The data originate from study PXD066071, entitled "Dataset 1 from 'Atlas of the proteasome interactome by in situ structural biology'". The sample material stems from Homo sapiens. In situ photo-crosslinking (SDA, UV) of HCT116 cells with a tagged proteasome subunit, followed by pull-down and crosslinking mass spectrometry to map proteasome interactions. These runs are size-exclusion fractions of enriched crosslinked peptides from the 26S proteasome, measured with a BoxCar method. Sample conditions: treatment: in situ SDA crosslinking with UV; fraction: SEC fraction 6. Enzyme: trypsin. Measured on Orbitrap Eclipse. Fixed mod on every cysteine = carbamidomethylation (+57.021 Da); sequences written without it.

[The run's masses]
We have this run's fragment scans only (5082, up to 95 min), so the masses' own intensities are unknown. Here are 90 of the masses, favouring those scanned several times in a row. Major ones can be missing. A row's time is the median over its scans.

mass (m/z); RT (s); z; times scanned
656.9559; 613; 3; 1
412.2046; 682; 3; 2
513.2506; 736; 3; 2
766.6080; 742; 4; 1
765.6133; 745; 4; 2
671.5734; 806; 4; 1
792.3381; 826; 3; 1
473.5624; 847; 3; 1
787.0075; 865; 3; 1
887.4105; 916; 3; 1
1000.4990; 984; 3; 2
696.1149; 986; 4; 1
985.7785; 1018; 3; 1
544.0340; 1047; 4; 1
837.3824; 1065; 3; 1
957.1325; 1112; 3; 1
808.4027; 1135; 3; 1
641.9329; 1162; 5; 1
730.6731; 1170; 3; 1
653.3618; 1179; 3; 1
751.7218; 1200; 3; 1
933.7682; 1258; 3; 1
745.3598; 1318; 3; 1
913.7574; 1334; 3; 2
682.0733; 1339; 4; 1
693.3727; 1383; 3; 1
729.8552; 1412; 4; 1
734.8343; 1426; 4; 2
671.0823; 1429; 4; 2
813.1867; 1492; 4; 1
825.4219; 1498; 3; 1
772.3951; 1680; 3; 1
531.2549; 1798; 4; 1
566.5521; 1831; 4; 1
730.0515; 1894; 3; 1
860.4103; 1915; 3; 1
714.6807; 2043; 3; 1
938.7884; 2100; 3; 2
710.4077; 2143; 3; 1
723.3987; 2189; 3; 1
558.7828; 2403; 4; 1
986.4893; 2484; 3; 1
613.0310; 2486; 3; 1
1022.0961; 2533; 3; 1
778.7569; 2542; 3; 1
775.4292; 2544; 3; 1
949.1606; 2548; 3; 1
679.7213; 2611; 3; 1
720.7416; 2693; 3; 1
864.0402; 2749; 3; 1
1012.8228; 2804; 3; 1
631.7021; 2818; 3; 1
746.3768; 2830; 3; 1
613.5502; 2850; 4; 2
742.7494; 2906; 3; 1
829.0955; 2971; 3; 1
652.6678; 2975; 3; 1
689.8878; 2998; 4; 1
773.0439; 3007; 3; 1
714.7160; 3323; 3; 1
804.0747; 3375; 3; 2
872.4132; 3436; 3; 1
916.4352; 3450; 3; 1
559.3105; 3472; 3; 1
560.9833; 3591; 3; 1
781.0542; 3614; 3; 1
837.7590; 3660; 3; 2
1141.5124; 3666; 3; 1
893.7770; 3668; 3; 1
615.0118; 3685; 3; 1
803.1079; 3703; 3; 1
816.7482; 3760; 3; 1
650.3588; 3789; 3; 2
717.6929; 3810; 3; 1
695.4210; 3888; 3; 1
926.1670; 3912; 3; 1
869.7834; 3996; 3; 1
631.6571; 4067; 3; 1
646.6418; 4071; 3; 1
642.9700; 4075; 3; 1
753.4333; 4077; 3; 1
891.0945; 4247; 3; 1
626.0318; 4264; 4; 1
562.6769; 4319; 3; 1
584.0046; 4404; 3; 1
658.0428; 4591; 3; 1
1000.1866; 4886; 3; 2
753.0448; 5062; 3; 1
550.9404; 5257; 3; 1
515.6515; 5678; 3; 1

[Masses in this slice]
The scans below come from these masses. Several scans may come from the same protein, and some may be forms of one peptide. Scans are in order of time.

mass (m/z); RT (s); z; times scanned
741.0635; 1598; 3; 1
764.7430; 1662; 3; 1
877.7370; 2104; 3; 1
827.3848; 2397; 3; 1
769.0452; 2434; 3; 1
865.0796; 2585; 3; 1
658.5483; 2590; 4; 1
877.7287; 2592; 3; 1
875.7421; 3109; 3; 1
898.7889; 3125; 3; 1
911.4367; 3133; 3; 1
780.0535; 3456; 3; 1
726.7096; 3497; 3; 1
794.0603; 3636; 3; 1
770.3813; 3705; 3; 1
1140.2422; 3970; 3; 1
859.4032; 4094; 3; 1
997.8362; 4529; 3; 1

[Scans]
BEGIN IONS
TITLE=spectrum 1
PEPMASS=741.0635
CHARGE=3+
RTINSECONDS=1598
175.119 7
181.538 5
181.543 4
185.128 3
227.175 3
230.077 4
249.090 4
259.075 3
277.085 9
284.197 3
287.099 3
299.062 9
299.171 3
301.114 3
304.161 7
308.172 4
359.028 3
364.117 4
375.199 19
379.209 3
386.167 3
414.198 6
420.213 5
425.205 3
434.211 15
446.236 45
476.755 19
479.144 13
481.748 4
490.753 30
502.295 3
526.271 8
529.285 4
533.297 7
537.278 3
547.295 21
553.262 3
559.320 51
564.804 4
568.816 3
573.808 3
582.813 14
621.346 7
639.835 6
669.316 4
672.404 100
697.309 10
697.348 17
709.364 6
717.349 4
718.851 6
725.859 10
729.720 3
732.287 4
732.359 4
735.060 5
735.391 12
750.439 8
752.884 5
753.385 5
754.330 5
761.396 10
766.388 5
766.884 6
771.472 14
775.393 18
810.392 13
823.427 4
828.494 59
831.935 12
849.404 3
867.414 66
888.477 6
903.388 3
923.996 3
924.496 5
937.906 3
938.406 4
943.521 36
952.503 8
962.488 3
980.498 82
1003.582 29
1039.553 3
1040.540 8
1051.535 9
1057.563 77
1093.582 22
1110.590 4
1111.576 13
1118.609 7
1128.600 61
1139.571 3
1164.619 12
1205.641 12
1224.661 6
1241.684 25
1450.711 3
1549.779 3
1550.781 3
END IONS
Top hit: IGHAGTCLGILANDGVLLAAER
Est. probability: 99%
From: Proteasome subunit alpha type-4 (PSMA4, P25789)
Peak identities: 175.119 is y1, 185.128 is internal LA, 227.175 is internal IL, 230.077 is internal ND, 284.197 is internal LGI, 287.099 is internal NDG, 299.171 is internal LAN, 301.114 is internal AND, 304.161 is y2, 308.172 is b3, 375.199 is y3, 379.209 is b4, 386.167 is internal NDGV, 414.198 is internal LAND, 425.205 is b9-H2O 2+, 434.211 is b9 2+, 446.236 is y4, 481.748 is b10-H2O 2+, 490.753 is b10 2+, 529.285 is y10 2+, 537.278 is b6, 547.295 is b11 2+, 559.320 is y5, 564.804 is y11 2+, 573.808 is b12-H2O 2+, 582.813 is b12 2+, 621.346 is y12 2+, 639.835 is b13 2+, 669.316 is a7, 672.404 is y6, 697.309 is b7, 697.348 is b14 2+, 717.349 is b15-NH3 2+, 725.859 is b15 2+, 735.060 is prec-H2O 3+, 735.391 is prec-NH3 3+, 766.388 is b16-H2O 2+, 766.884 is b16-NH3 2+, 771.472 is y7, 775.393 is b16 2+, 810.392 is b8, 823.427 is b17-NH3 2+, 828.494 is y8, 831.935 is b17 2+, 849.404 is b9-H2O, 867.414 is b9, 888.477 is b18 2+, 923.996 is b19 2+, 924.496 is b19 2+ iso1, 943.521 is y9, 952.503 is a10, 962.488 is b10-H2O, 980.498 is b10, 1039.553 is y10-H2O, 1040.540 is y10-NH3, 1057.563 is y10, 1093.582 is b11, 1110.590 is y11-H2O, 1111.576 is y11-NH3, 1128.600 is y11, 1164.619 is b12, 1224.661 is y12-NH3, 1241.684 is y12, 1450.711 is b15, 1549.779 is b16, 1550.781 is b16 iso1

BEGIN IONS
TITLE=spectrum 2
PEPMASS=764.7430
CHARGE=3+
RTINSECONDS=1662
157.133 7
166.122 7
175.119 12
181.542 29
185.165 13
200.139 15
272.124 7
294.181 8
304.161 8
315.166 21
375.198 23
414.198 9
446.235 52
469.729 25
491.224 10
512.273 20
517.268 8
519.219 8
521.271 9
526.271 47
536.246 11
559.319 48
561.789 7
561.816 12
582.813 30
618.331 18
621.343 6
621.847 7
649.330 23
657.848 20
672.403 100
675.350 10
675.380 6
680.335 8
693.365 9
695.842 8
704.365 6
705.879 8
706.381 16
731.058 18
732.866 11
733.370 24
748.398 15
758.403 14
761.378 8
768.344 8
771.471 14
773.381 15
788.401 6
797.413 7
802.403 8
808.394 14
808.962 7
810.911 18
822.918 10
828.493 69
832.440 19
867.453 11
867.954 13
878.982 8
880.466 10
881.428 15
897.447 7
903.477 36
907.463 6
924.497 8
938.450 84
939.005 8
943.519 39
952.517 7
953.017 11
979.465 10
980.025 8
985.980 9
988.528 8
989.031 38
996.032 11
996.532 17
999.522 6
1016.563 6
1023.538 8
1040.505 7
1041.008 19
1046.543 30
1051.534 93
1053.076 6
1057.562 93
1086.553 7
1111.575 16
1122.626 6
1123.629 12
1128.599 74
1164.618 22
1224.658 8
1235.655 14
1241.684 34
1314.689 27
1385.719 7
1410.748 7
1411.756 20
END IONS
Relative to scan 1, this peptide measures about 71.04 Da heavier. Shared peaks include scan 1's y6, y7, y8, y9, y10, y11, y12 and y12 2+. Shifted by that mass, divided by the ion's charge: that scan's b7 to 768.344 (b8 here), b8 to 881.428 (b9 here), b9 to 938.450 (b10 here), b9 2+ to 469.729 (b10 2+ here), b10 to 1051.534 (b11 here).
Top hit: AIGHAGTCLGILANDGVLLAAER
Est. probability: 99%
From: Proteasome subunit alpha type-4 (PSMA4, P25789)
Peak identities: 157.133 is a2, 175.119 is y1, 272.124 is internal DGV, 304.161 is y2, 375.198 is y3, 414.198 is internal LAND, 446.235 is y4, 469.729 is b10 2+, 517.268 is b11-H2O 2+, 526.271 is b11 2+, 559.319 is y5, 582.813 is b12 2+, 618.331 is b13 2+, 621.343 is y12 2+, 621.847 is y12 2+ iso1, 672.403 is y6, 675.350 is b14 2+, 732.866 is b15 2+, 761.378 is b16 2+, 768.344 is b8, 771.471 is y7, 802.403 is b17-NH3 2+, 810.911 is b17 2+, 828.493 is y8, 867.453 is b18 2+, 867.954 is b18 2+ iso1, 881.428 is b9, 938.450 is b10, 943.519 is y9, 1023.538 is a11, 1051.534 is b11, 1057.562 is y10, 1111.575 is y11-NH3, 1128.599 is y11, 1164.618 is b12, 1224.658 is y12-NH3, 1235.655 is b13, 1241.684 is y12

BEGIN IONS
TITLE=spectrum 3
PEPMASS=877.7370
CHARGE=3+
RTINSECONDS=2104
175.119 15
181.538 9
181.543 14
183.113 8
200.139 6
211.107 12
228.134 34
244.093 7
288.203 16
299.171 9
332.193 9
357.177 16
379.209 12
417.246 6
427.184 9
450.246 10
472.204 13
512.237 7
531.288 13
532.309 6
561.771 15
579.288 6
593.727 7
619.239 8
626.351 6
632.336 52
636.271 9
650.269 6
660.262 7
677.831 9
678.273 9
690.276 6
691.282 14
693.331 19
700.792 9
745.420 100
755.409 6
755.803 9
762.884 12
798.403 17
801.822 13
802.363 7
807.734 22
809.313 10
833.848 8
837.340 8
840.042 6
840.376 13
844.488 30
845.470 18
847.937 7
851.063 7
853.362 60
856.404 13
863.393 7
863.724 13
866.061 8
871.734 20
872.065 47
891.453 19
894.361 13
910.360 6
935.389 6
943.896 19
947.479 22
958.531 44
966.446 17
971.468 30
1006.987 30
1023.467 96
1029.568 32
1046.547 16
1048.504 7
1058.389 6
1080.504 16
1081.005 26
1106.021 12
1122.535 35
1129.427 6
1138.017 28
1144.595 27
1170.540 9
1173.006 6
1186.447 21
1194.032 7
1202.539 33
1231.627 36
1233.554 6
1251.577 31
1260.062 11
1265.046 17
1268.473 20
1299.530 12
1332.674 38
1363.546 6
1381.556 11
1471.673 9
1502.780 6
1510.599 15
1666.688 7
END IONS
Top hit: unidentified

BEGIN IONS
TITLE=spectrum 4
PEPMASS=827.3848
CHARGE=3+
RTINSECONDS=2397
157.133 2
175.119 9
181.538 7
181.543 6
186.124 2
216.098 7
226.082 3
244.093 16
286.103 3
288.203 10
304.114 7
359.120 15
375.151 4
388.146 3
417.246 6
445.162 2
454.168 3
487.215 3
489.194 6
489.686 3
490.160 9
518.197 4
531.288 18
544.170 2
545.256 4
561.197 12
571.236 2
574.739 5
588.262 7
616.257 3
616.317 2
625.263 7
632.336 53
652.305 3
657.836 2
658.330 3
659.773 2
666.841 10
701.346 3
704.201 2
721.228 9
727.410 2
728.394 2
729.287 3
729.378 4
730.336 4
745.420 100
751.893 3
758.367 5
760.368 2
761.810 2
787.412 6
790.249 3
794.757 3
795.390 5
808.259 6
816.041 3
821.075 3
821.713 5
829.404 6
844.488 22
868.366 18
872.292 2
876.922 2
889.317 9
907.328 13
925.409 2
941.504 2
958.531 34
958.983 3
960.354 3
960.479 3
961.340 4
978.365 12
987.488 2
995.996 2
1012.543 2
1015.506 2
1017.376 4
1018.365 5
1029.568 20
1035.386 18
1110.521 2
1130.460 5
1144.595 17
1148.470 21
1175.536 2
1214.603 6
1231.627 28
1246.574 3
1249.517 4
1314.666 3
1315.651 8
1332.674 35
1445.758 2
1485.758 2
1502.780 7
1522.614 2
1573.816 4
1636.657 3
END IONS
Top hit: NEDMACSVAGITSDANVLTNELR
Est. probability: 99%
From: Proteasome subunit alpha type-4 (PSMA4, P25789)
Peak identities: 175.119 is y1, 216.098 is a2, 226.082 is b2-H2O, 244.093 is b2, 286.103 is internal TSD-H2O, 288.203 is y2, 304.114 is internal TSD, 359.120 is b3, 375.151 is internal TSDA, 388.146 is internal SDAN, 417.246 is y3, 490.160 is b4, 531.288 is y4, 544.170 is b5-NH3, 561.197 is b5, 616.317 is y11 2+, 632.336 is y5, 657.836 is y12-H2O 2+, 658.330 is y12-NH3 2+, 666.841 is y12 2+, 704.201 is b6-NH3, 721.228 is b6, 727.410 is y6-H2O, 728.394 is y6-NH3, 745.420 is y6, 751.893 is y14 2+, 787.412 is y15 2+, 790.249 is b7-H2O, 808.259 is b7, 821.713 is prec-NH3 3+, 844.488 is y7, 889.317 is b8-H2O, 907.328 is b8, 941.504 is y8-NH3, 958.531 is y8, 960.354 is b9-H2O, 960.479 is y18 2+, 961.340 is b9-NH3, 978.365 is b9, 987.488 is y19-NH3 2+, 995.996 is y19 2+, 1012.543 is y9-NH3, 1017.376 is b10-H2O, 1018.365 is b10-NH3, 1029.568 is y9, 1035.386 is b10, 1110.521 is y21-NH3 2+, 1130.460 is b11-H2O, 1144.595 is y10, 1148.470 is b11, 1214.603 is y11-NH3, 1231.627 is y11, 1249.517 is b12, 1314.666 is y12-H2O, 1315.651 is y12-NH3, 1332.674 is y12, 1445.758 is y13, 1485.758 is y14-NH3, 1502.780 is y14, 1522.614 is b15, 1573.816 is y15, 1636.657 is b16

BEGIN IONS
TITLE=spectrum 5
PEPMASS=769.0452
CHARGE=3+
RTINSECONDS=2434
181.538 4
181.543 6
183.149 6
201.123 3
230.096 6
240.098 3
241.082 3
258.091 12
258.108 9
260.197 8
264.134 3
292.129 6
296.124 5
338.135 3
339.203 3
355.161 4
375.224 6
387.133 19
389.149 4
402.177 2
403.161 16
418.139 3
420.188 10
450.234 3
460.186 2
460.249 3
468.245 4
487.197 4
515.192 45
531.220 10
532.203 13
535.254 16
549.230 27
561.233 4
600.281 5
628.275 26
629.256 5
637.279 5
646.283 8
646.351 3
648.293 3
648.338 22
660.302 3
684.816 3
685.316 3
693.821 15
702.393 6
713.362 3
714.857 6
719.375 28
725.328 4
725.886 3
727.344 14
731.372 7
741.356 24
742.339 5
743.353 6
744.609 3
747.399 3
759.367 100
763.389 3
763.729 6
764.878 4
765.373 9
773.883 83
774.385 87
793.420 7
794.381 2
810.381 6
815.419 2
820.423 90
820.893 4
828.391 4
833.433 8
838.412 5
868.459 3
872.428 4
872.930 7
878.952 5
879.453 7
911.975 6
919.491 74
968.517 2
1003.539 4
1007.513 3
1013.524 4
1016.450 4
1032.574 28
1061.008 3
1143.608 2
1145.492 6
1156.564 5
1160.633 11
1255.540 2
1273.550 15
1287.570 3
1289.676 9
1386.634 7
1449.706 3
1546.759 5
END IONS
Top hit: QYQEPIPCEQLVTALCDIK
Est. probability: 99%
From: Proteasome subunit alpha type-4 (PSMA4, P25789)
Peak identities: 201.123 is internal VT, 230.096 is internal PC-CO, 240.098 is internal QE-H2O, 258.091 is internal PC, 258.108 is internal QE, 260.197 is y2, 264.134 is a2, 292.129 is b2, 355.161 is internal QEP, 375.224 is y3, 387.133 is internal PCE, 389.149 is internal LCD, 402.177 is b3-H2O, 403.161 is b3-NH3, 418.139 is internal CEQ, 420.188 is b3, 460.186 is internal ALCD, 460.249 is y8 2+, 468.245 is internal QEPI, 515.192 is internal PCEQ, 531.220 is b4-H2O, 532.203 is b4-NH3, 535.254 is y4, 549.230 is b4, 628.275 is b5-H2O, 629.256 is b5-NH3, 646.283 is b5, 648.338 is y5, 719.375 is y6, 725.328 is internal PIPCEQ, 727.344 is internal PCEQLV, 731.372 is a6, 741.356 is b6-H2O, 742.339 is b6-NH3, 759.367 is b6, 764.878 is y13-H2O 2+, 765.373 is y13-NH3 2+, 773.883 is y13 2+, 774.385 is y13 2+ iso1, 820.423 is y7, 838.412 is b7-H2O, 878.952 is y15 2+, 879.453 is y15 2+ iso1, 919.491 is y8, 1016.450 is b8, 1032.574 is y9, 1143.608 is y10-NH3, 1145.492 is b9, 1160.633 is y10, 1255.540 is b10-H2O, 1273.550 is b10, 1289.676 is y11, 1386.634 is b11, 1449.706 is y12, 1546.759 is y13

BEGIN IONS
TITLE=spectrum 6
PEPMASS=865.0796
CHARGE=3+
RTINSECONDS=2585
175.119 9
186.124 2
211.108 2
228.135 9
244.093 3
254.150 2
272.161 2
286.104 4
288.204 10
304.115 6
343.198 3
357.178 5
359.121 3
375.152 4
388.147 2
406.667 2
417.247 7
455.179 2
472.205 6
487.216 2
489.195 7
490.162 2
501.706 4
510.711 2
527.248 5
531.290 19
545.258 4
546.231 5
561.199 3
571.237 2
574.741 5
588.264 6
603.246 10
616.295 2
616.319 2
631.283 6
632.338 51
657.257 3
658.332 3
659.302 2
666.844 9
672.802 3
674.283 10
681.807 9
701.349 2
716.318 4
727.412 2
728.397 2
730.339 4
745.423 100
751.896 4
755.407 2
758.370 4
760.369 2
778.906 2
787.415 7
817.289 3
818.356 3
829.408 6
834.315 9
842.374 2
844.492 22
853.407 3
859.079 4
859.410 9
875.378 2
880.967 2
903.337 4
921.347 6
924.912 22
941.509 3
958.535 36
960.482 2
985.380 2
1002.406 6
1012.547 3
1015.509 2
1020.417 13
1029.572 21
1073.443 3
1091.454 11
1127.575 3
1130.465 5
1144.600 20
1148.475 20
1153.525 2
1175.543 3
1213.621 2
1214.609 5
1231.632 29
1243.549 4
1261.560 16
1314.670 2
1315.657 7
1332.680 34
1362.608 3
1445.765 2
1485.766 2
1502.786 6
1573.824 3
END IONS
Compared with scan 4, the neutral mass is about 113.08 Da heavier. Shared peaks include scan 4's y12, y12 2+, y13, y14, y14 2+, y15, y15 2+ and y18 2+. Moved by the same mass: that scan's b2 to 357.178 (b3 here), b3 to 472.205 (b4 here), b4 to 603.246 (b5 here), b5 to 674.283 (b6 here), b6 to 834.315 (b7 here).
Top hit: LNEDMACSVAGITSDANVLTNELR
Est. probability: 99%
From: Proteasome subunit alpha type-4 (PSMA4, P25789)
Peak identities: 175.119 is y1, 211.108 is b2-NH3, 228.135 is b2, 244.093 is internal NE, 254.150 is internal GIT-H2O, 272.161 is internal GIT, 286.104 is internal TSD-H2O, 288.204 is y2, 304.115 is internal TSD, 343.198 is internal AGIT, 357.178 is b3, 359.121 is internal NED, 375.152 is internal TSDA, 388.147 is internal SDAN, 417.247 is y3, 455.179 is b4-NH3, 472.205 is b4, 490.162 is internal NEDM, 531.290 is y4, 603.246 is b5, 616.319 is y11 2+, 632.338 is y5, 657.257 is b6-NH3, 658.332 is y12-NH3 2+, 666.844 is y12 2+, 674.283 is b6, 727.412 is y6-H2O, 728.397 is y6-NH3, 745.423 is y6, 751.896 is y14 2+, 778.906 is y15-NH3 2+, 787.415 is y15 2+, 817.289 is b7-NH3, 834.315 is b7, 844.492 is y7, 859.079 is prec-H2O 3+, 859.410 is prec-NH3 3+, 903.337 is b8-H2O, 921.347 is b8, 941.509 is y8-NH3, 958.535 is y8, 960.482 is y18 2+, 1002.406 is b9-H2O, 1012.547 is y9-NH3, 1020.417 is b9, 1029.572 is y9, 1073.443 is b10-H2O, 1091.454 is b10, 1127.575 is y10-NH3, 1130.465 is b11-H2O, 1144.600 is y10, 1148.475 is b11, 1213.621 is y11-H2O, 1214.609 is y11-NH3, 1231.632 is y11, 1243.549 is b12-H2O, 1261.560 is b12, 1314.670 is y12-H2O, 1315.657 is y12-NH3, 1332.680 is y12, 1362.608 is b13, 1445.765 is y13, 1485.766 is y14-NH3, 1502.786 is y14, 1573.824 is y15

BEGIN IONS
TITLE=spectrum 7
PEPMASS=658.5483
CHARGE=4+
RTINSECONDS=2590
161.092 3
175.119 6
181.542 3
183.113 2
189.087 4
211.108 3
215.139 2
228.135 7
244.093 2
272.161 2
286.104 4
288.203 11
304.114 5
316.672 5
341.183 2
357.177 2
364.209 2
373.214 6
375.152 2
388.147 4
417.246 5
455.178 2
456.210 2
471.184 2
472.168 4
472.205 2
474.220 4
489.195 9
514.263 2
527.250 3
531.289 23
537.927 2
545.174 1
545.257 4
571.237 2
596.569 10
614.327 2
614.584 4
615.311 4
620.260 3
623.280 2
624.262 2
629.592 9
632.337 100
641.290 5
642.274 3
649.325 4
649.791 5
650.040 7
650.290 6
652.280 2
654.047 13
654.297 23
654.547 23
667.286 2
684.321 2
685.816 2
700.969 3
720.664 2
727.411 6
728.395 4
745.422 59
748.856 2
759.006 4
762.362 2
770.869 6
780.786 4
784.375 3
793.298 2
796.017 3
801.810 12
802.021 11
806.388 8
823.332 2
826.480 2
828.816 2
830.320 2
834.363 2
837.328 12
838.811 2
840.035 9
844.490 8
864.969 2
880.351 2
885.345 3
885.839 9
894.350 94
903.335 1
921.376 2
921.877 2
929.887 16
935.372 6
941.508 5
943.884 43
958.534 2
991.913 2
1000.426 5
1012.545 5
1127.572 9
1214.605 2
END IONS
Compared with scan 6, this peptide measures about 37.95 Da heavier. Shared peaks include scan 6's y1, y2, y3, y4, y5, y6, y7 and y8. Shifted by that mass, divided by the ion's charge: that scan's y12 2+ to 685.816, y14 2+ to 770.869, y15 2+ to 806.388.
Top hit: LNEDMACSVAGITSDANVLTNELR plus a calcium ion in place of two protons (+37.947 Da), site not determined
Est. probability: 90%
From: Proteasome subunit alpha type-4 (PSMA4, P25789)
Peak identities: 161.092 is internal TS-CO, 175.119 is y1, 189.087 is internal TS, 211.108 is b2-NH3, 215.139 is internal IT, 228.135 is b2, 244.093 is internal NE, 272.161 is internal GIT, 288.203 is y2, 316.672 is y5 2+, 357.177 is b3, 364.209 is y6-H2O 2+, 373.214 is y6 2+, 417.246 is y3, 455.178 is b4-NH3, 472.205 is b4, 514.263 is y4-NH3, 531.289 is y4, 614.327 is y5-H2O, 615.311 is y5-NH3, 632.337 is y5, 654.047 is prec-H2O 4+, 654.297 is prec-NH3 4+, 654.547 is prec-NH3 4+ iso1, 685.816 is y12 2+, 727.411 is y6-H2O, 728.395 is y6-NH3, 745.422 is y6, 762.362 is y14-NH3 2+, 770.869 is y14 2+, 806.388 is y15 2+, 826.480 is y7-H2O, 844.490 is y7, 903.335 is b8-H2O, 941.508 is y8-NH3, 958.534 is y8, 1012.545 is y9-NH3

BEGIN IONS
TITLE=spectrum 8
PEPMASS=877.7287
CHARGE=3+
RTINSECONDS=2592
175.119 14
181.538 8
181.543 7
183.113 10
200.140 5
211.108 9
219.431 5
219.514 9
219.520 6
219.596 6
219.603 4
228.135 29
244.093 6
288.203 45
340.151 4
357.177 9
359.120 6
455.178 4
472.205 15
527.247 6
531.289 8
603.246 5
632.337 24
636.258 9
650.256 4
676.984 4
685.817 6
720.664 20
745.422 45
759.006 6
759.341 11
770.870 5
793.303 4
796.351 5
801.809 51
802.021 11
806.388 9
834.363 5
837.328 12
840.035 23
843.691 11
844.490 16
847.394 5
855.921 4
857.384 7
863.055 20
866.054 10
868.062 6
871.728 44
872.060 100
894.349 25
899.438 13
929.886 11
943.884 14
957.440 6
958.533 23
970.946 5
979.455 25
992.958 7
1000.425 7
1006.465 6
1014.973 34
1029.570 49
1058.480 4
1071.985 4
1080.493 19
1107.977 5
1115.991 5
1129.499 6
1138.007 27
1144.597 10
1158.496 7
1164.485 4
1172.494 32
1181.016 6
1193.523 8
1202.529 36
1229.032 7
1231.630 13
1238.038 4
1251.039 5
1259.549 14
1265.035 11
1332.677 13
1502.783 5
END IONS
The same neutral mass and time as scan 7, whose y4, y5, y6, y7, y8, y12 2+, y14 2+ and y15 2+ are here too. So this is probably the same peptide, although on its own this scan gives no match.
Top hit: unassigned

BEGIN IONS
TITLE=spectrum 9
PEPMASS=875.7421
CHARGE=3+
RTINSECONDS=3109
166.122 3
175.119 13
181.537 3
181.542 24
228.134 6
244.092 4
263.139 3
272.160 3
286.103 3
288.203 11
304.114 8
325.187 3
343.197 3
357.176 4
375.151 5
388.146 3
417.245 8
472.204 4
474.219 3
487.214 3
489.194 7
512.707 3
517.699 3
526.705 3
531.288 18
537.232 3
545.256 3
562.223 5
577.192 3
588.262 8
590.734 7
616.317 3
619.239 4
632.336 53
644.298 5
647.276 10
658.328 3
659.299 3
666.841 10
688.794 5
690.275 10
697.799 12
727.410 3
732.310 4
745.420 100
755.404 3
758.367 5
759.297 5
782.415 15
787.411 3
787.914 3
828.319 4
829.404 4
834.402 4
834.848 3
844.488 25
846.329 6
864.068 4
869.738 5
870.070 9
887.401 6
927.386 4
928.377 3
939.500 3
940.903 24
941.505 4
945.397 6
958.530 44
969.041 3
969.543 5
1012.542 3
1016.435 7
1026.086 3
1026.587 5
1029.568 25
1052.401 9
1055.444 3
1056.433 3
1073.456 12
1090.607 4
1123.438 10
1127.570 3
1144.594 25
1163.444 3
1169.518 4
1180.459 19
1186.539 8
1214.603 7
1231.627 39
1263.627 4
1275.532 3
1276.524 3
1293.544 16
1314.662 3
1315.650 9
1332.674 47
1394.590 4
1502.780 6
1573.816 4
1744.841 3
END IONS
Relative to scan 6, this peptide measures about 31.99 Da heavier. The peaks in common include that scan's y10, y11, y11 2+, y12, y12 2+, y14, y15 and y15 2+. Moved by the same mass: that scan's b9 to 1052.401, b10 to 1123.438, b11 to 1180.459, b12 to 1293.544, b13 to 1394.590.
Top hit: LNEDM[Dioxidation]ACSVAGITSDANVLTNELR
Est. probability: 85%
From: Proteasome subunit alpha type-4 (PSMA4, P25789)
Peak identities: 175.119 is y1, 228.134 is b2, 244.092 is internal NE, 272.160 is internal GIT, 286.103 is internal TSD-H2O, 288.203 is y2, 304.114 is internal TSD, 343.197 is internal AGIT, 357.176 is b3, 375.151 is internal TSDA, 388.146 is internal SDAN, 417.245 is y3, 472.204 is b4, 531.288 is y4, 616.317 is y11 2+, 632.336 is y5, 658.328 is y12-NH3 2+, 666.841 is y12 2+, 727.410 is y6-H2O, 745.420 is y6, 787.411 is y15 2+, 787.914 is y15 2+ iso1, 844.488 is y7, 869.738 is prec-H2O 3+, 870.070 is prec-NH3 3+, 941.505 is y8-NH3, 958.530 is y8, 1012.542 is y9-NH3, 1029.568 is y9, 1052.401 is b9, 1123.438 is b10, 1127.570 is y10-NH3, 1144.594 is y10, 1180.459 is b11, 1214.603 is y11-NH3, 1231.627 is y11, 1275.532 is b12-H2O, 1276.524 is b12-NH3, 1293.544 is b12, 1314.662 is y12-H2O, 1315.650 is y12-NH3, 1332.674 is y12, 1394.590 is b13, 1502.780 is y14, 1573.816 is y15

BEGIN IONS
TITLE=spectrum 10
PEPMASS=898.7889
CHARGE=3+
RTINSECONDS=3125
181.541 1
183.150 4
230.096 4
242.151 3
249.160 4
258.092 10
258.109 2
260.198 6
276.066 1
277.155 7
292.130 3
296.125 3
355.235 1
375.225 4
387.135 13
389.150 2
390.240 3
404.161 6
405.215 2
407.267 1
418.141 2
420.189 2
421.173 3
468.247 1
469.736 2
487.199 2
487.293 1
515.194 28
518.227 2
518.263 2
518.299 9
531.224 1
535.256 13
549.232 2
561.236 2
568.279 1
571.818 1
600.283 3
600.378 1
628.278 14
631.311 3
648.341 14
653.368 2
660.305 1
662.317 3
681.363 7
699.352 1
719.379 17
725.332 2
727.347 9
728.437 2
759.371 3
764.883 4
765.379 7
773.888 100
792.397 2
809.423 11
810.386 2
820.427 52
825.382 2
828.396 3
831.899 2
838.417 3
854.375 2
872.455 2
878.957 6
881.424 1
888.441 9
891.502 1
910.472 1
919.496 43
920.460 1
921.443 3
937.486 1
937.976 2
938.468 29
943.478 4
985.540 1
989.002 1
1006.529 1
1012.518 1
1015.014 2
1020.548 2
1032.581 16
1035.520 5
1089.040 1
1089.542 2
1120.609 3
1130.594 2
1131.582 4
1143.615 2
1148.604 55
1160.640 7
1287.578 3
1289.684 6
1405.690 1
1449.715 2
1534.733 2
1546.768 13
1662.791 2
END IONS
Compared with scan 5, this peptide measures about 389.23 Da heavier. The peaks in common include that scan's y8, y9, y10, y11, y12, y13, y13 2+ and y15 2+. Shifted by that mass: that scan's b2 to 681.363 (b5 here), b3 to 809.423 (b6 here), b4 to 938.468 (b7 here), b5 to 1035.520 (b8 here), b6 to 1148.604 (b9 here).
Top hit: YLLQYQEPIPCEQLVTALCDIK
Est. probability: 99%
From: Proteasome subunit alpha type-4 (PSMA4, P25789)
Peak identities: 230.096 is internal PC-CO, 242.151 is internal LQ, 249.160 is a2, 258.092 is internal PC, 258.109 is internal QE, 260.198 is y2, 276.066 is internal CD, 277.155 is b2, 292.130 is internal QY, 355.235 is internal LLQ, 375.225 is y3, 387.135 is internal PCE, 389.150 is internal LCD, 390.240 is b3, 405.215 is internal LQY, 418.141 is internal CEQ, 420.189 is internal QYQ, 421.173 is internal YQE, 468.247 is internal QEPI, 515.194 is internal PCEQ, 518.227 is y4-NH3, 518.299 is b4, 531.224 is internal CEQL, 535.256 is y4, 549.232 is internal QYQE, 571.818 is y10-H2O 2+, 628.278 is internal PCEQL, 631.311 is y5-NH3, 648.341 is y5, 653.368 is a5, 681.363 is b5, 719.379 is y6, 725.332 is internal PIPCEQ, 727.347 is internal PCEQLV, 764.883 is y13-H2O 2+, 765.379 is y13-NH3 2+, 773.888 is y13 2+, 792.397 is b6-NH3, 809.423 is b6, 820.427 is y7, 878.957 is y15 2+, 910.472 is a7, 919.496 is y8, 920.460 is b7-H2O, 921.443 is b7-NH3, 938.468 is b7, 943.478 is y16 2+, 1032.581 is y9, 1035.520 is b8, 1089.040 is y18 2+, 1089.542 is y18 2+ iso1, 1120.609 is a9, 1130.594 is b9-H2O, 1131.582 is b9-NH3, 1143.615 is y10-NH3, 1148.604 is b9, 1160.640 is y10, 1289.684 is y11, 1405.690 is b11, 1449.715 is y12, 1534.733 is b12, 1546.768 is y13, 1662.791 is b13

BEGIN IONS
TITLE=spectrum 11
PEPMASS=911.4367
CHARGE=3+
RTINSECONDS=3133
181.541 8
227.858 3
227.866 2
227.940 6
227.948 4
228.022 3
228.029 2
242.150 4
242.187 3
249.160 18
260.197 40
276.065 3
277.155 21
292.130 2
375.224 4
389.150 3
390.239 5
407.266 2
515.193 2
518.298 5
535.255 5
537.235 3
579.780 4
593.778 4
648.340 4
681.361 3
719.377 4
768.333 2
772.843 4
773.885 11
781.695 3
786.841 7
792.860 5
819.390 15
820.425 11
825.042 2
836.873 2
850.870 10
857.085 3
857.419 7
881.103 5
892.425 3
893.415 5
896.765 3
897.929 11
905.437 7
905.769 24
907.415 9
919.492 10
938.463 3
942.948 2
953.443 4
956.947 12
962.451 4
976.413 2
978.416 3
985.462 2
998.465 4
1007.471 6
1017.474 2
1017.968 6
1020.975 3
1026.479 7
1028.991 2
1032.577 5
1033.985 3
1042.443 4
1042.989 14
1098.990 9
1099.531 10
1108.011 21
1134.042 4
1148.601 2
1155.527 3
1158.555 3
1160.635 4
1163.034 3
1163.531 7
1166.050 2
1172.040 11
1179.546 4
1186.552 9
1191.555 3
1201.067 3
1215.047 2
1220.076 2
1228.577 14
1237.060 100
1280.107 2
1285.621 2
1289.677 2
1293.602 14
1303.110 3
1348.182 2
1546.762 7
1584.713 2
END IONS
Relative to scan 10, this peptide measures about 37.94 Da heavier. The peaks in common include that scan's y6, y7, y8, y9, y10, y11, y13 and y13 2+. Shifted by that mass, divided by the ion's charge: scan 10's b7 to 976.413, b9 to 1186.552, y16 2+ to 962.451, y18 2+ to 1108.011.
Top hit: YLLQYQEPIPCEQLVTALCDIK plus a calcium ion in place of two protons (+37.947 Da), site not determined
Est. probability: 90%
From: Proteasome subunit alpha type-4 (PSMA4, P25789)
Peak identities: 242.150 is internal LQ, 242.187 is y2-H2O, 249.160 is a2, 260.197 is y2, 276.065 is internal CD, 277.155 is b2, 292.130 is internal QY, 375.224 is y3, 389.150 is internal LCD, 390.239 is b3, 515.193 is internal PCEQ, 518.298 is b4, 535.255 is y4, 648.340 is y5, 681.361 is b5, 719.377 is y6, 773.885 is y13 2+, 781.695 is y19 3+, 819.390 is y20 3+, 820.425 is y7, 857.085 is y21 3+, 857.419 is y21 3+ iso1, 905.437 is prec-H2O 3+, 905.769 is prec-NH3 3+, 919.492 is y8, 953.443 is y16-H2O 2+, 962.451 is y16 2+, 976.413 is b7, 1017.474 is y17-H2O 2+, 1017.968 is y17-NH3 2+, 1026.479 is y17 2+, 1032.577 is y9, 1108.011 is y18 2+, 1158.555 is a9, 1160.635 is y10, 1163.034 is y19-H2O 2+, 1163.531 is y19-NH3 2+, 1172.040 is y19 2+, 1186.552 is b9, 1220.076 is y20-NH3 2+, 1228.577 is y20 2+, 1289.677 is y11, 1546.762 is y13

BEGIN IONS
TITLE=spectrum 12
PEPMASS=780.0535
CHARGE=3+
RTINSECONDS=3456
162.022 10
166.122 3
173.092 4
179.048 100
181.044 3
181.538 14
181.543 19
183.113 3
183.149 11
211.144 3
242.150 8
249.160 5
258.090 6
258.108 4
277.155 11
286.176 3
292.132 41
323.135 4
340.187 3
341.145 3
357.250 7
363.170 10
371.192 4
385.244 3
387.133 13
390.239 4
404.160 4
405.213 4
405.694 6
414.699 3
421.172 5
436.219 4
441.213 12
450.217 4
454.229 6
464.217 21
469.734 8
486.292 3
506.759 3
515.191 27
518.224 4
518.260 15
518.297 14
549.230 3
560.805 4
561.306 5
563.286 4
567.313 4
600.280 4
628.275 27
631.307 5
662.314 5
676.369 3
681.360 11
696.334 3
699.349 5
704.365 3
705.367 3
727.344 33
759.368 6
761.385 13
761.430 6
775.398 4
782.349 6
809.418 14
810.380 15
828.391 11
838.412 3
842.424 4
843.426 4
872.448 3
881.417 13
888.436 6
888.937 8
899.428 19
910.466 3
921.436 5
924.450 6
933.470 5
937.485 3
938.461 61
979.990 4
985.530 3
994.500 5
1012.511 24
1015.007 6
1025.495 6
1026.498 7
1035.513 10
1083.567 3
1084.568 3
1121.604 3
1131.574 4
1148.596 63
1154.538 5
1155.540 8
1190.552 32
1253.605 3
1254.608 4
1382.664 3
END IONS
Against scan 10, this peptide measures about 356.21 Da lighter. Recurring here: that scan's b2, b3, b4, b5, b6, b7, b8 and b9. Moved by the same mass: that scan's y4 to 179.048 (y1 here), y5 to 292.132 (y2 here), y6 to 363.170 (y3 here), y7 to 464.217 (y4 here), y8 to 563.286 (y5 here).
Top hit: YLLQYQEPIPCEQLVTALC
Est. probability: 99%
From: Proteasome subunit alpha type-4 (PSMA4, P25789)
Peak identities: 173.092 is internal TA, 179.048 is y1, 183.149 is internal PI-CO, 211.144 is internal PI, 242.150 is internal LQ, 249.160 is a2, 258.090 is internal PC, 258.108 is internal QE, 277.155 is b2, 286.176 is internal TAL, 292.132 is y2, 340.187 is internal EPI, 363.170 is y3, 371.192 is internal EQL, 385.244 is internal LVTA, 387.133 is internal PCE, 390.239 is b3, 405.213 is internal LQY, 421.172 is internal YQE, 464.217 is y4, 515.191 is internal PCEQ, 518.224 is internal YQEP, 518.297 is b4, 549.230 is internal QYQE, 563.286 is y5, 628.275 is internal PCEQL, 676.369 is y6, 681.360 is b5, 727.344 is internal PCEQLV, 809.418 is b6, 910.466 is a7, 921.436 is b7-NH3, 933.470 is y8, 938.461 is b7, 1035.513 is b8, 1131.574 is b9-NH3, 1148.596 is b9, 1190.552 is y10

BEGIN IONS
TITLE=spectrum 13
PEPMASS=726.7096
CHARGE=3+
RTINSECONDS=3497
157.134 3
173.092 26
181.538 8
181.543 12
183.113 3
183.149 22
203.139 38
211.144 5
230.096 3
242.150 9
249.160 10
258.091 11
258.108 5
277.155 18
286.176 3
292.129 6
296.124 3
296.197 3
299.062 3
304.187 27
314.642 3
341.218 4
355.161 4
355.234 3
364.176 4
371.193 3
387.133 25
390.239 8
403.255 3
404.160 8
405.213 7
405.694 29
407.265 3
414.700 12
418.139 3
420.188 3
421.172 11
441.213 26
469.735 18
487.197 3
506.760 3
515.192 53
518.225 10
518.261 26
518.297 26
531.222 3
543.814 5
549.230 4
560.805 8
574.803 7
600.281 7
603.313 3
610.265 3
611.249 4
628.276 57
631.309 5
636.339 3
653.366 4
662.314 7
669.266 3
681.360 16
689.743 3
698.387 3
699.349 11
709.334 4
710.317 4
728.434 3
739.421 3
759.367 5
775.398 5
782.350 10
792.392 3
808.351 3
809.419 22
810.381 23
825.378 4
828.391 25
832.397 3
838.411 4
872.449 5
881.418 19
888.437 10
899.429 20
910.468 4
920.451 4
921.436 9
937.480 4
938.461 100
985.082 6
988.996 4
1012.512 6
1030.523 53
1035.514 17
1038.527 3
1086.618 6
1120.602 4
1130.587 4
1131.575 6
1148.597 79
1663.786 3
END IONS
Relative to scan 12, the neutral mass is about 160.03 Da lighter. Shared peaks include that scan's b2, b3, b4, b5, b6, b7, b8 and b9. Moved by the same mass: that scan's y3 to 203.139 (y2 here), y4 to 304.187 (y3 here), y5 to 403.255 (y4 here), y10 to 1030.523 (y9 here).
Top hit: YLLQYQEPIPCEQLVTAL
Est. probability: 99%
From: Proteasome subunit alpha type-4 (PSMA4, P25789)
Peak identities: 203.139 is y2, 249.160 is a2, 277.155 is b2, 286.176 is y3-H2O, 304.187 is y3, 341.218 is internal QLV, 355.161 is internal QEP, 355.234 is internal LLQ, 371.193 is internal EQL, 387.133 is internal PCE, 390.239 is b3, 403.255 is y4, 405.213 is internal LQY, 418.139 is internal CEQ, 420.188 is internal QYQ, 421.172 is internal YQE, 515.192 is internal PCEQ, 518.225 is internal YQEP, 518.297 is b4, 531.222 is internal CEQL, 549.230 is internal QYQE, 628.276 is internal PCEQL, 653.366 is a5, 681.360 is b5, 792.392 is b6-NH3, 809.419 is b6, 910.468 is a7, 920.451 is b7-H2O, 921.436 is b7-NH3, 938.461 is b7, 1012.512 is y9-H2O, 1030.523 is y9, 1035.514 is b8, 1120.602 is a9, 1130.587 is b9-H2O, 1131.575 is b9-NH3, 1148.597 is b9

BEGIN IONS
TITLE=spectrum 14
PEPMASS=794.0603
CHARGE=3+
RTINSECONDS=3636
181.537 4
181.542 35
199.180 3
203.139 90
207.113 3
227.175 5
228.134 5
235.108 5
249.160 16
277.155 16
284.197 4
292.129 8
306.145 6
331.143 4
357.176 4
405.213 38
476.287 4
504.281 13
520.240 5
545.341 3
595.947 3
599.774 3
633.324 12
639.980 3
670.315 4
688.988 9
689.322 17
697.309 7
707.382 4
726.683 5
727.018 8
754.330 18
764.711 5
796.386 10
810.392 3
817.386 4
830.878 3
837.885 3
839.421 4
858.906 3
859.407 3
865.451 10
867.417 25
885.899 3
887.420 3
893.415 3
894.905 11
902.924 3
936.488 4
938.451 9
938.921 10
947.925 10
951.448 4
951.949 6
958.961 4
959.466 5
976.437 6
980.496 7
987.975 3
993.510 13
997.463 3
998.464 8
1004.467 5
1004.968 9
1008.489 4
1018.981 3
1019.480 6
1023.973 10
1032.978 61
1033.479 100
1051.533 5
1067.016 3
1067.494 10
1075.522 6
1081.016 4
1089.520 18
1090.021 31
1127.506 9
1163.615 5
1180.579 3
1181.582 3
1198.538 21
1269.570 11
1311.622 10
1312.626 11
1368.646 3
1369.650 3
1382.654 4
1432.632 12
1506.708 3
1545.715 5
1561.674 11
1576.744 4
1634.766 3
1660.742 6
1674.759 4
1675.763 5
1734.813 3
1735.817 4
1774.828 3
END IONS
Top hit: LYQVEYAMEAIGHAGTCLGILA
Est. probability: 99%
From: Proteasome subunit alpha type-4 (PSMA4, P25789)
Peak identities: 199.180 is internal IL-CO, 203.139 is y2, 207.113 is internal YA-CO, 227.175 is internal IL, 228.134 is internal QV, 235.108 is internal YA, 249.160 is a2, 277.155 is b2, 284.197 is internal LGI, 292.129 is internal YQ, 331.143 is internal CLG, 357.176 is internal QVE, 405.213 is b3, 476.287 is a4, 504.281 is b4, 520.240 is internal YQVE, 633.324 is b5, 796.386 is b6, 817.386 is b15 2+, 858.906 is b16-H2O 2+, 859.407 is b16-H2O 2+ iso1, 867.417 is b7, 938.921 is b17-H2O 2+, 947.925 is b17 2+, 998.464 is b8, 1004.467 is b18 2+, 1004.968 is b18 2+ iso1, 1023.973 is b19-H2O 2+, 1032.978 is b19 2+, 1033.479 is b19 2+ iso1, 1051.533 is y11-H2O, 1081.016 is b20-NH3 2+, 1089.520 is b20 2+, 1090.021 is b20 2+ iso1, 1127.506 is b9, 1198.538 is b10, 1311.622 is b11, 1312.626 is b11 iso1, 1368.646 is b12, 1369.650 is b12 iso1, 1576.744 is b14, 1734.813 is b16, 1735.817 is b16 iso1

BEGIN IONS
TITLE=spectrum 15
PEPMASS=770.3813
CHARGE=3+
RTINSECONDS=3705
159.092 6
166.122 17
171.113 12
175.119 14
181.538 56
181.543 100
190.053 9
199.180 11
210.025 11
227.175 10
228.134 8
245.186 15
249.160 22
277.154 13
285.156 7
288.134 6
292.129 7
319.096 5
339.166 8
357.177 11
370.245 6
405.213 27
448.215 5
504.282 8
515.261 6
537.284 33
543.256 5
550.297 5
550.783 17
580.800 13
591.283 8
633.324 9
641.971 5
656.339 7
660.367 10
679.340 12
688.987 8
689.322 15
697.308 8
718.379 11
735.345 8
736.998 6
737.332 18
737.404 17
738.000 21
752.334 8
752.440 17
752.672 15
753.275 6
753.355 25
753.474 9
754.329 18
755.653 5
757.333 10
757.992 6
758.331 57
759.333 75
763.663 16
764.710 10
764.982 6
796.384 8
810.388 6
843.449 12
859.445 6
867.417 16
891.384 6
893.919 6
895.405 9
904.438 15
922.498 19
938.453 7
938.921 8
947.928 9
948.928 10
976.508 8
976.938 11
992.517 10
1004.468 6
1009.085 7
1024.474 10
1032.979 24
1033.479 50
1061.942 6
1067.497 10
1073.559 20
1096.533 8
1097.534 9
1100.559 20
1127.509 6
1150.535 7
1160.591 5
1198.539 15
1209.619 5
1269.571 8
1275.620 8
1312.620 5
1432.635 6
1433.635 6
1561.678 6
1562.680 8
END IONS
Relative to scan 14, this peptide measures about 71.04 Da lighter. Recurring here: scan 14's b5, b6, b7, b9, b10, b17 2+, b18 2+ and b19 2+.
Top hit: LYQVEYAMEAIGHAGTCLGIL
Est. probability: 99%
From: Proteasome subunit alpha type-4 (PSMA4, P25789)
Peak identities: 227.175 is y2-H2O, 245.186 is y2, 249.160 is a2, 277.154 is b2, 405.213 is b3, 504.282 is b4, 633.324 is b5, 656.339 is y13 2+, 753.355 is b13 2+, 764.710 is prec-NH3 3+, 796.384 is b6, 867.417 is b7, 938.921 is b17-H2O 2+, 947.928 is b17 2+, 1004.468 is b18 2+, 1024.474 is b19-NH3 2+, 1032.979 is b19 2+, 1033.479 is b19 2+ iso1, 1127.509 is b9, 1198.539 is b10

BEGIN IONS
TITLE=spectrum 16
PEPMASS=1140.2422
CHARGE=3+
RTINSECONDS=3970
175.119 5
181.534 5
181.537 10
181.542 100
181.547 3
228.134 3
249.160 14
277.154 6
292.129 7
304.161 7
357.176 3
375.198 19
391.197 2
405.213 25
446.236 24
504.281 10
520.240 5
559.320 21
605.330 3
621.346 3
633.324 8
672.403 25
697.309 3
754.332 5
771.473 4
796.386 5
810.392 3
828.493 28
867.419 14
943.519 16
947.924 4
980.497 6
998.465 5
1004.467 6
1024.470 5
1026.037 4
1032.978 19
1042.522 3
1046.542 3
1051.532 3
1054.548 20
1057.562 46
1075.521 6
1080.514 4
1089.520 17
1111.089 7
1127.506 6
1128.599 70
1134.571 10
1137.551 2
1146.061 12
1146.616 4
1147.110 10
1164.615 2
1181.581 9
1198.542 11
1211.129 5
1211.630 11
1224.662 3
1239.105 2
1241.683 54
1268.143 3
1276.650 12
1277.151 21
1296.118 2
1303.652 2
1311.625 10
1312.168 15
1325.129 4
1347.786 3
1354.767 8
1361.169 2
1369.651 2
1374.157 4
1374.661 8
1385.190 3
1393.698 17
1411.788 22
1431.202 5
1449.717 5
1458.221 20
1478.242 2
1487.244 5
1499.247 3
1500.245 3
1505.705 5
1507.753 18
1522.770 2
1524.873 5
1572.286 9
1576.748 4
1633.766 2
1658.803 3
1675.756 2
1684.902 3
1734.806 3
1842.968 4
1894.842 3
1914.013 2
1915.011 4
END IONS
Against scan 14, this peptide measures about 1038.55 Da heavier. Shared peaks include scan 14's b10, b11, b14, b16, b17 2+, b18 2+, b19 2+ and b20 2+. Moved by the same mass: that scan's y2 to 1241.683 (y12 here).
Top hit: LYQVEYAMEAIGHAGTCLGILANDGVLLAAER
Est. probability: 99%
From: Proteasome subunit alpha type-4 (PSMA4, P25789)
Peak identities: 175.119 is y1, 228.134 is internal QV, 249.160 is a2, 277.154 is b2, 292.129 is internal YQ, 304.161 is y2, 357.176 is internal QVE, 375.198 is y3, 391.197 is internal YQV, 405.213 is b3, 446.236 is y4, 504.281 is b4, 520.240 is internal YQVE, 559.320 is y5, 605.330 is a5, 621.346 is y12 2+, 633.324 is b5, 672.403 is y6, 771.473 is y7, 796.386 is b6, 828.493 is y8, 867.419 is b7, 943.519 is y9, 947.924 is b17 2+, 998.465 is b8, 1004.467 is b18 2+, 1024.470 is b19-NH3 2+, 1026.037 is y20 2+, 1032.978 is b19 2+, 1054.548 is y21 2+, 1057.562 is y10, 1080.514 is b20-H2O 2+, 1089.520 is b20 2+, 1111.089 is y22 2+, 1127.506 is b9, 1128.599 is y11, 1134.571 is prec-NH3 3+, 1137.551 is b21-NH3 2+, 1146.061 is b21 2+, 1146.616 is y23 2+, 1147.110 is y23 2+ iso1, 1181.581 is b22 2+, 1198.542 is b10, 1211.129 is y24 2+, 1211.630 is y24 2+ iso1, 1224.662 is y12-NH3, 1241.683 is y12, 1268.143 is y25-NH3 2+, 1276.650 is y25 2+, 1277.151 is y25 2+ iso1, 1296.118 is b24 2+, 1303.652 is y26-NH3 2+, 1311.625 is b11, 1312.168 is y26 2+, 1354.767 is y13, 1374.157 is b26 2+, 1374.661 is b26 2+ iso1, 1385.190 is y27-NH3 2+, 1393.698 is y27 2+, 1411.788 is y14, 1449.717 is y28-NH3 2+, 1458.221 is y28 2+, 1478.242 is b28-H2O 2+, 1487.244 is b28 2+, 1499.247 is y29-NH3 2+, 1505.705 is b13, 1507.753 is y29 2+, 1522.770 is b29 2+, 1524.873 is y15, 1576.748 is b14, 1633.766 is b15, 1684.902 is y16, 1734.806 is b16, 1842.968 is y18, 1894.842 is b17, 1914.013 is y19, 1915.011 is y19 iso1

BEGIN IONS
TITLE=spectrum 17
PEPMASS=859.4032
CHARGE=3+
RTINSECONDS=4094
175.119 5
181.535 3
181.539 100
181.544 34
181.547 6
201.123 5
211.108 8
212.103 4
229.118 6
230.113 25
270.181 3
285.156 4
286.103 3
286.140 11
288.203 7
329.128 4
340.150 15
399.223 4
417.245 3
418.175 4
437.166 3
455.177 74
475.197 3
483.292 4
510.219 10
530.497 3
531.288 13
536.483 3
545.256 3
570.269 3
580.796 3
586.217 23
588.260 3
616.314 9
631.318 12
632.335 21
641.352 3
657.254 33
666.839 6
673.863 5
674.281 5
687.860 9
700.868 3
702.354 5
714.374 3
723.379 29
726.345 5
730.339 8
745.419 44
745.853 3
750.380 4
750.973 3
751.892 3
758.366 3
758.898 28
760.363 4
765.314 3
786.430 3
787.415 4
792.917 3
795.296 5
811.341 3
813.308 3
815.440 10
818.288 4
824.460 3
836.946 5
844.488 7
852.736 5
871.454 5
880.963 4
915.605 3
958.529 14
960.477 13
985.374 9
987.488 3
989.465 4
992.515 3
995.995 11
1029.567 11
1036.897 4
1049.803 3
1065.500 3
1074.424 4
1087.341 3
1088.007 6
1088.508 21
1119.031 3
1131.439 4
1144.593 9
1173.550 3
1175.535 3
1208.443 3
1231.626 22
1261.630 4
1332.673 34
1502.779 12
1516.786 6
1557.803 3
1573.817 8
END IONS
Compared with scan 6, the neutral mass is about 17.03 Da lighter. Recurring here: that scan's y11 2+, y12, y12 2+, y14, y14 2+, y15, y15 2+ and y18 2+. Shifted by that mass: that scan's b2 to 211.108, b3 to 340.150, b4 to 455.177, b5 to 586.217, b6 to 657.254.
Top hit: LN[Ammonia-loss]EDMACSVAGITSDANVLTNELR
Est. probability: 75%
From: Proteasome subunit alpha type-4 (PSMA4, P25789), if the peptide is right
Peak identities: 175.119 is y1, 211.108 is b2, 285.156 is internal ANV, 288.203 is y2, 340.150 is b3, 417.245 is y3, 418.175 is internal ACSV, 437.166 is b4-H2O, 455.177 is b4, 531.288 is y4, 586.217 is b5, 616.314 is y11 2+, 632.335 is y5, 657.254 is b6, 666.839 is y12 2+, 714.374 is y13-H2O 2+, 723.379 is y13 2+, 745.419 is y6, 751.892 is y14 2+, 787.415 is y15 2+, 836.946 is y16 2+, 844.488 is y7, 871.454 is y17-H2O 2+, 958.529 is y8, 960.477 is y18 2+, 985.374 is b9-H2O, 987.488 is y19-NH3 2+, 995.995 is y19 2+, 1029.567 is y9, 1074.424 is b10, 1119.031 is y21 2+, 1131.439 is b11, 1144.593 is y10, 1231.626 is y11, 1332.673 is y12, 1502.779 is y14, 1573.817 is y15

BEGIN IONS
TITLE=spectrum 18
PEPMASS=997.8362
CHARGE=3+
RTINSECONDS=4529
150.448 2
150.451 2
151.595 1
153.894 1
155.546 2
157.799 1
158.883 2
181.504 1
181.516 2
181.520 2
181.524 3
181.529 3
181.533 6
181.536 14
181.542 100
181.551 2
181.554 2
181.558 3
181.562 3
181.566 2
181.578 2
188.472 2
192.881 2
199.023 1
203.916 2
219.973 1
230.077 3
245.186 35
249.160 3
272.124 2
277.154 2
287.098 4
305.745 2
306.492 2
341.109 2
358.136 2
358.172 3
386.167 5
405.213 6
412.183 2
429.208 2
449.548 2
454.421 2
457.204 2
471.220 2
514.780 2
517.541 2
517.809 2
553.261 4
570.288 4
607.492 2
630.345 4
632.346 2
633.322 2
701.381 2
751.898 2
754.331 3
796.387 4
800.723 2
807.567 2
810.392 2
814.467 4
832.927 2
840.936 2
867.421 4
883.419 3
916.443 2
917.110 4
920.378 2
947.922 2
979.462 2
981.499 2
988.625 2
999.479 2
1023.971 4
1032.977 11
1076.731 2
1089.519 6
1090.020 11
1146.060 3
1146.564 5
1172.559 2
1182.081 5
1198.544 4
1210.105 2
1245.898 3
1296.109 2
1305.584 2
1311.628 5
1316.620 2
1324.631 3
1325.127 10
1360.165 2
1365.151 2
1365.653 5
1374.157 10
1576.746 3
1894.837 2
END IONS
Relative to scan 16, this peptide measures about 427.22 Da lighter. The peaks in common include that scan's b14, b17, b17 2+, b19 2+, b20 2+, b21 2+, b24 2+ and b26 2+. Shifted by that mass, divided by the ion's charge: scan 16's y6 to 245.186 (y2 here), y10 to 630.345 (y6 here), y11 to 701.381 (y7 here), y12 to 814.467 (y8 here), y21 2+ to 840.936 (y17 2+ here).
Top hit: LYQVEYAMEAIGHAGTCLGILANDGVLL
Est. probability: 99%
From: Proteasome subunit alpha type-4 (PSMA4, P25789)
Peak identities: 245.186 is y2, 249.160 is a2, 272.124 is internal DGV, 277.154 is b2, 287.098 is internal NDG, 358.136 is internal ANDG, 386.167 is internal NDGV, 405.213 is b3, 630.345 is y6, 633.322 is b5, 701.381 is y7, 796.387 is b6, 814.467 is y8, 840.936 is y17 2+, 867.421 is b7, 947.922 is b17 2+, 1023.971 is b19-H2O 2+, 1032.977 is b19 2+, 1089.519 is b20 2+, 1090.020 is b20 2+ iso1, 1146.060 is b21 2+, 1146.564 is b21 2+ iso1, 1198.544 is b10, 1296.109 is b24 2+, 1311.628 is b11, 1324.631 is b25 2+, 1365.151 is b26-H2O 2+, 1365.653 is b26-NH3 2+, 1374.157 is b26 2+, 1576.746 is b14, 1894.837 is b17

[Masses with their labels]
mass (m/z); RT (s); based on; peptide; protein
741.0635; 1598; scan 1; IGHAGTCLGILANDGVLLAAER; PSMA4
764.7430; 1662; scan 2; AIGHAGTCLGILANDGVLLAAER; PSMA4
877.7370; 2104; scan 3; no label; -
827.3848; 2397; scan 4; NEDMACSVAGITSDANVLTNELR; PSMA4
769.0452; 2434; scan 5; QYQEPIPCEQLVTALCDIK; PSMA4
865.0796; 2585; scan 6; LNEDMACSVAGITSDANVLTNELR; PSMA4
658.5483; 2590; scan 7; LNEDMACSVAGITSDANVLTNELR with a calcium ion in place of two protons (+37.947 Da); the site is not settled; PSMA4
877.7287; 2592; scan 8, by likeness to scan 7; LNEDMACSVAGITSDANVLTNELR with a calcium ion in place of two protons (+37.947 Da); the site is not settled; PSMA4
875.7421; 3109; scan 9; LNEDM[Dioxidation]ACSVAGITSDANVLTNELR; PSMA4
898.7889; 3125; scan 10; YLLQYQEPIPCEQLVTALCDIK; PSMA4
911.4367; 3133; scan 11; YLLQYQEPIPCEQLVTALCDIK with a calcium ion in place of two protons (+37.947 Da); the site is not settled; PSMA4
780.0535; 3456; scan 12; YLLQYQEPIPCEQLVTALC; PSMA4
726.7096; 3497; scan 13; YLLQYQEPIPCEQLVTAL; PSMA4
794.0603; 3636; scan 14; LYQVEYAMEAIGHAGTCLGILA; PSMA4
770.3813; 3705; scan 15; LYQVEYAMEAIGHAGTCLGIL; PSMA4
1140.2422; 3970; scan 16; LYQVEYAMEAIGHAGTCLGILANDGVLLAAER; PSMA4
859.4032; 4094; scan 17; LN[Ammonia-loss]EDMACSVAGITSDANVLTNELR (uncertain); PSMA4, if the peptide is right
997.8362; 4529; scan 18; LYQVEYAMEAIGHAGTCLGILANDGVLL; PSMA4

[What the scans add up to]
- Scans 1, 2, 4, 5, 6, 7, 9, 10, 11, 12, 13, 14, 15, 16 and 18: 12 peptides of Proteasome subunit alpha type-4 (PSMA4, P25789). These scans cover residues 18-49, 68-91 and 97-118 of its 261 residues. Scan 17 may belong here too.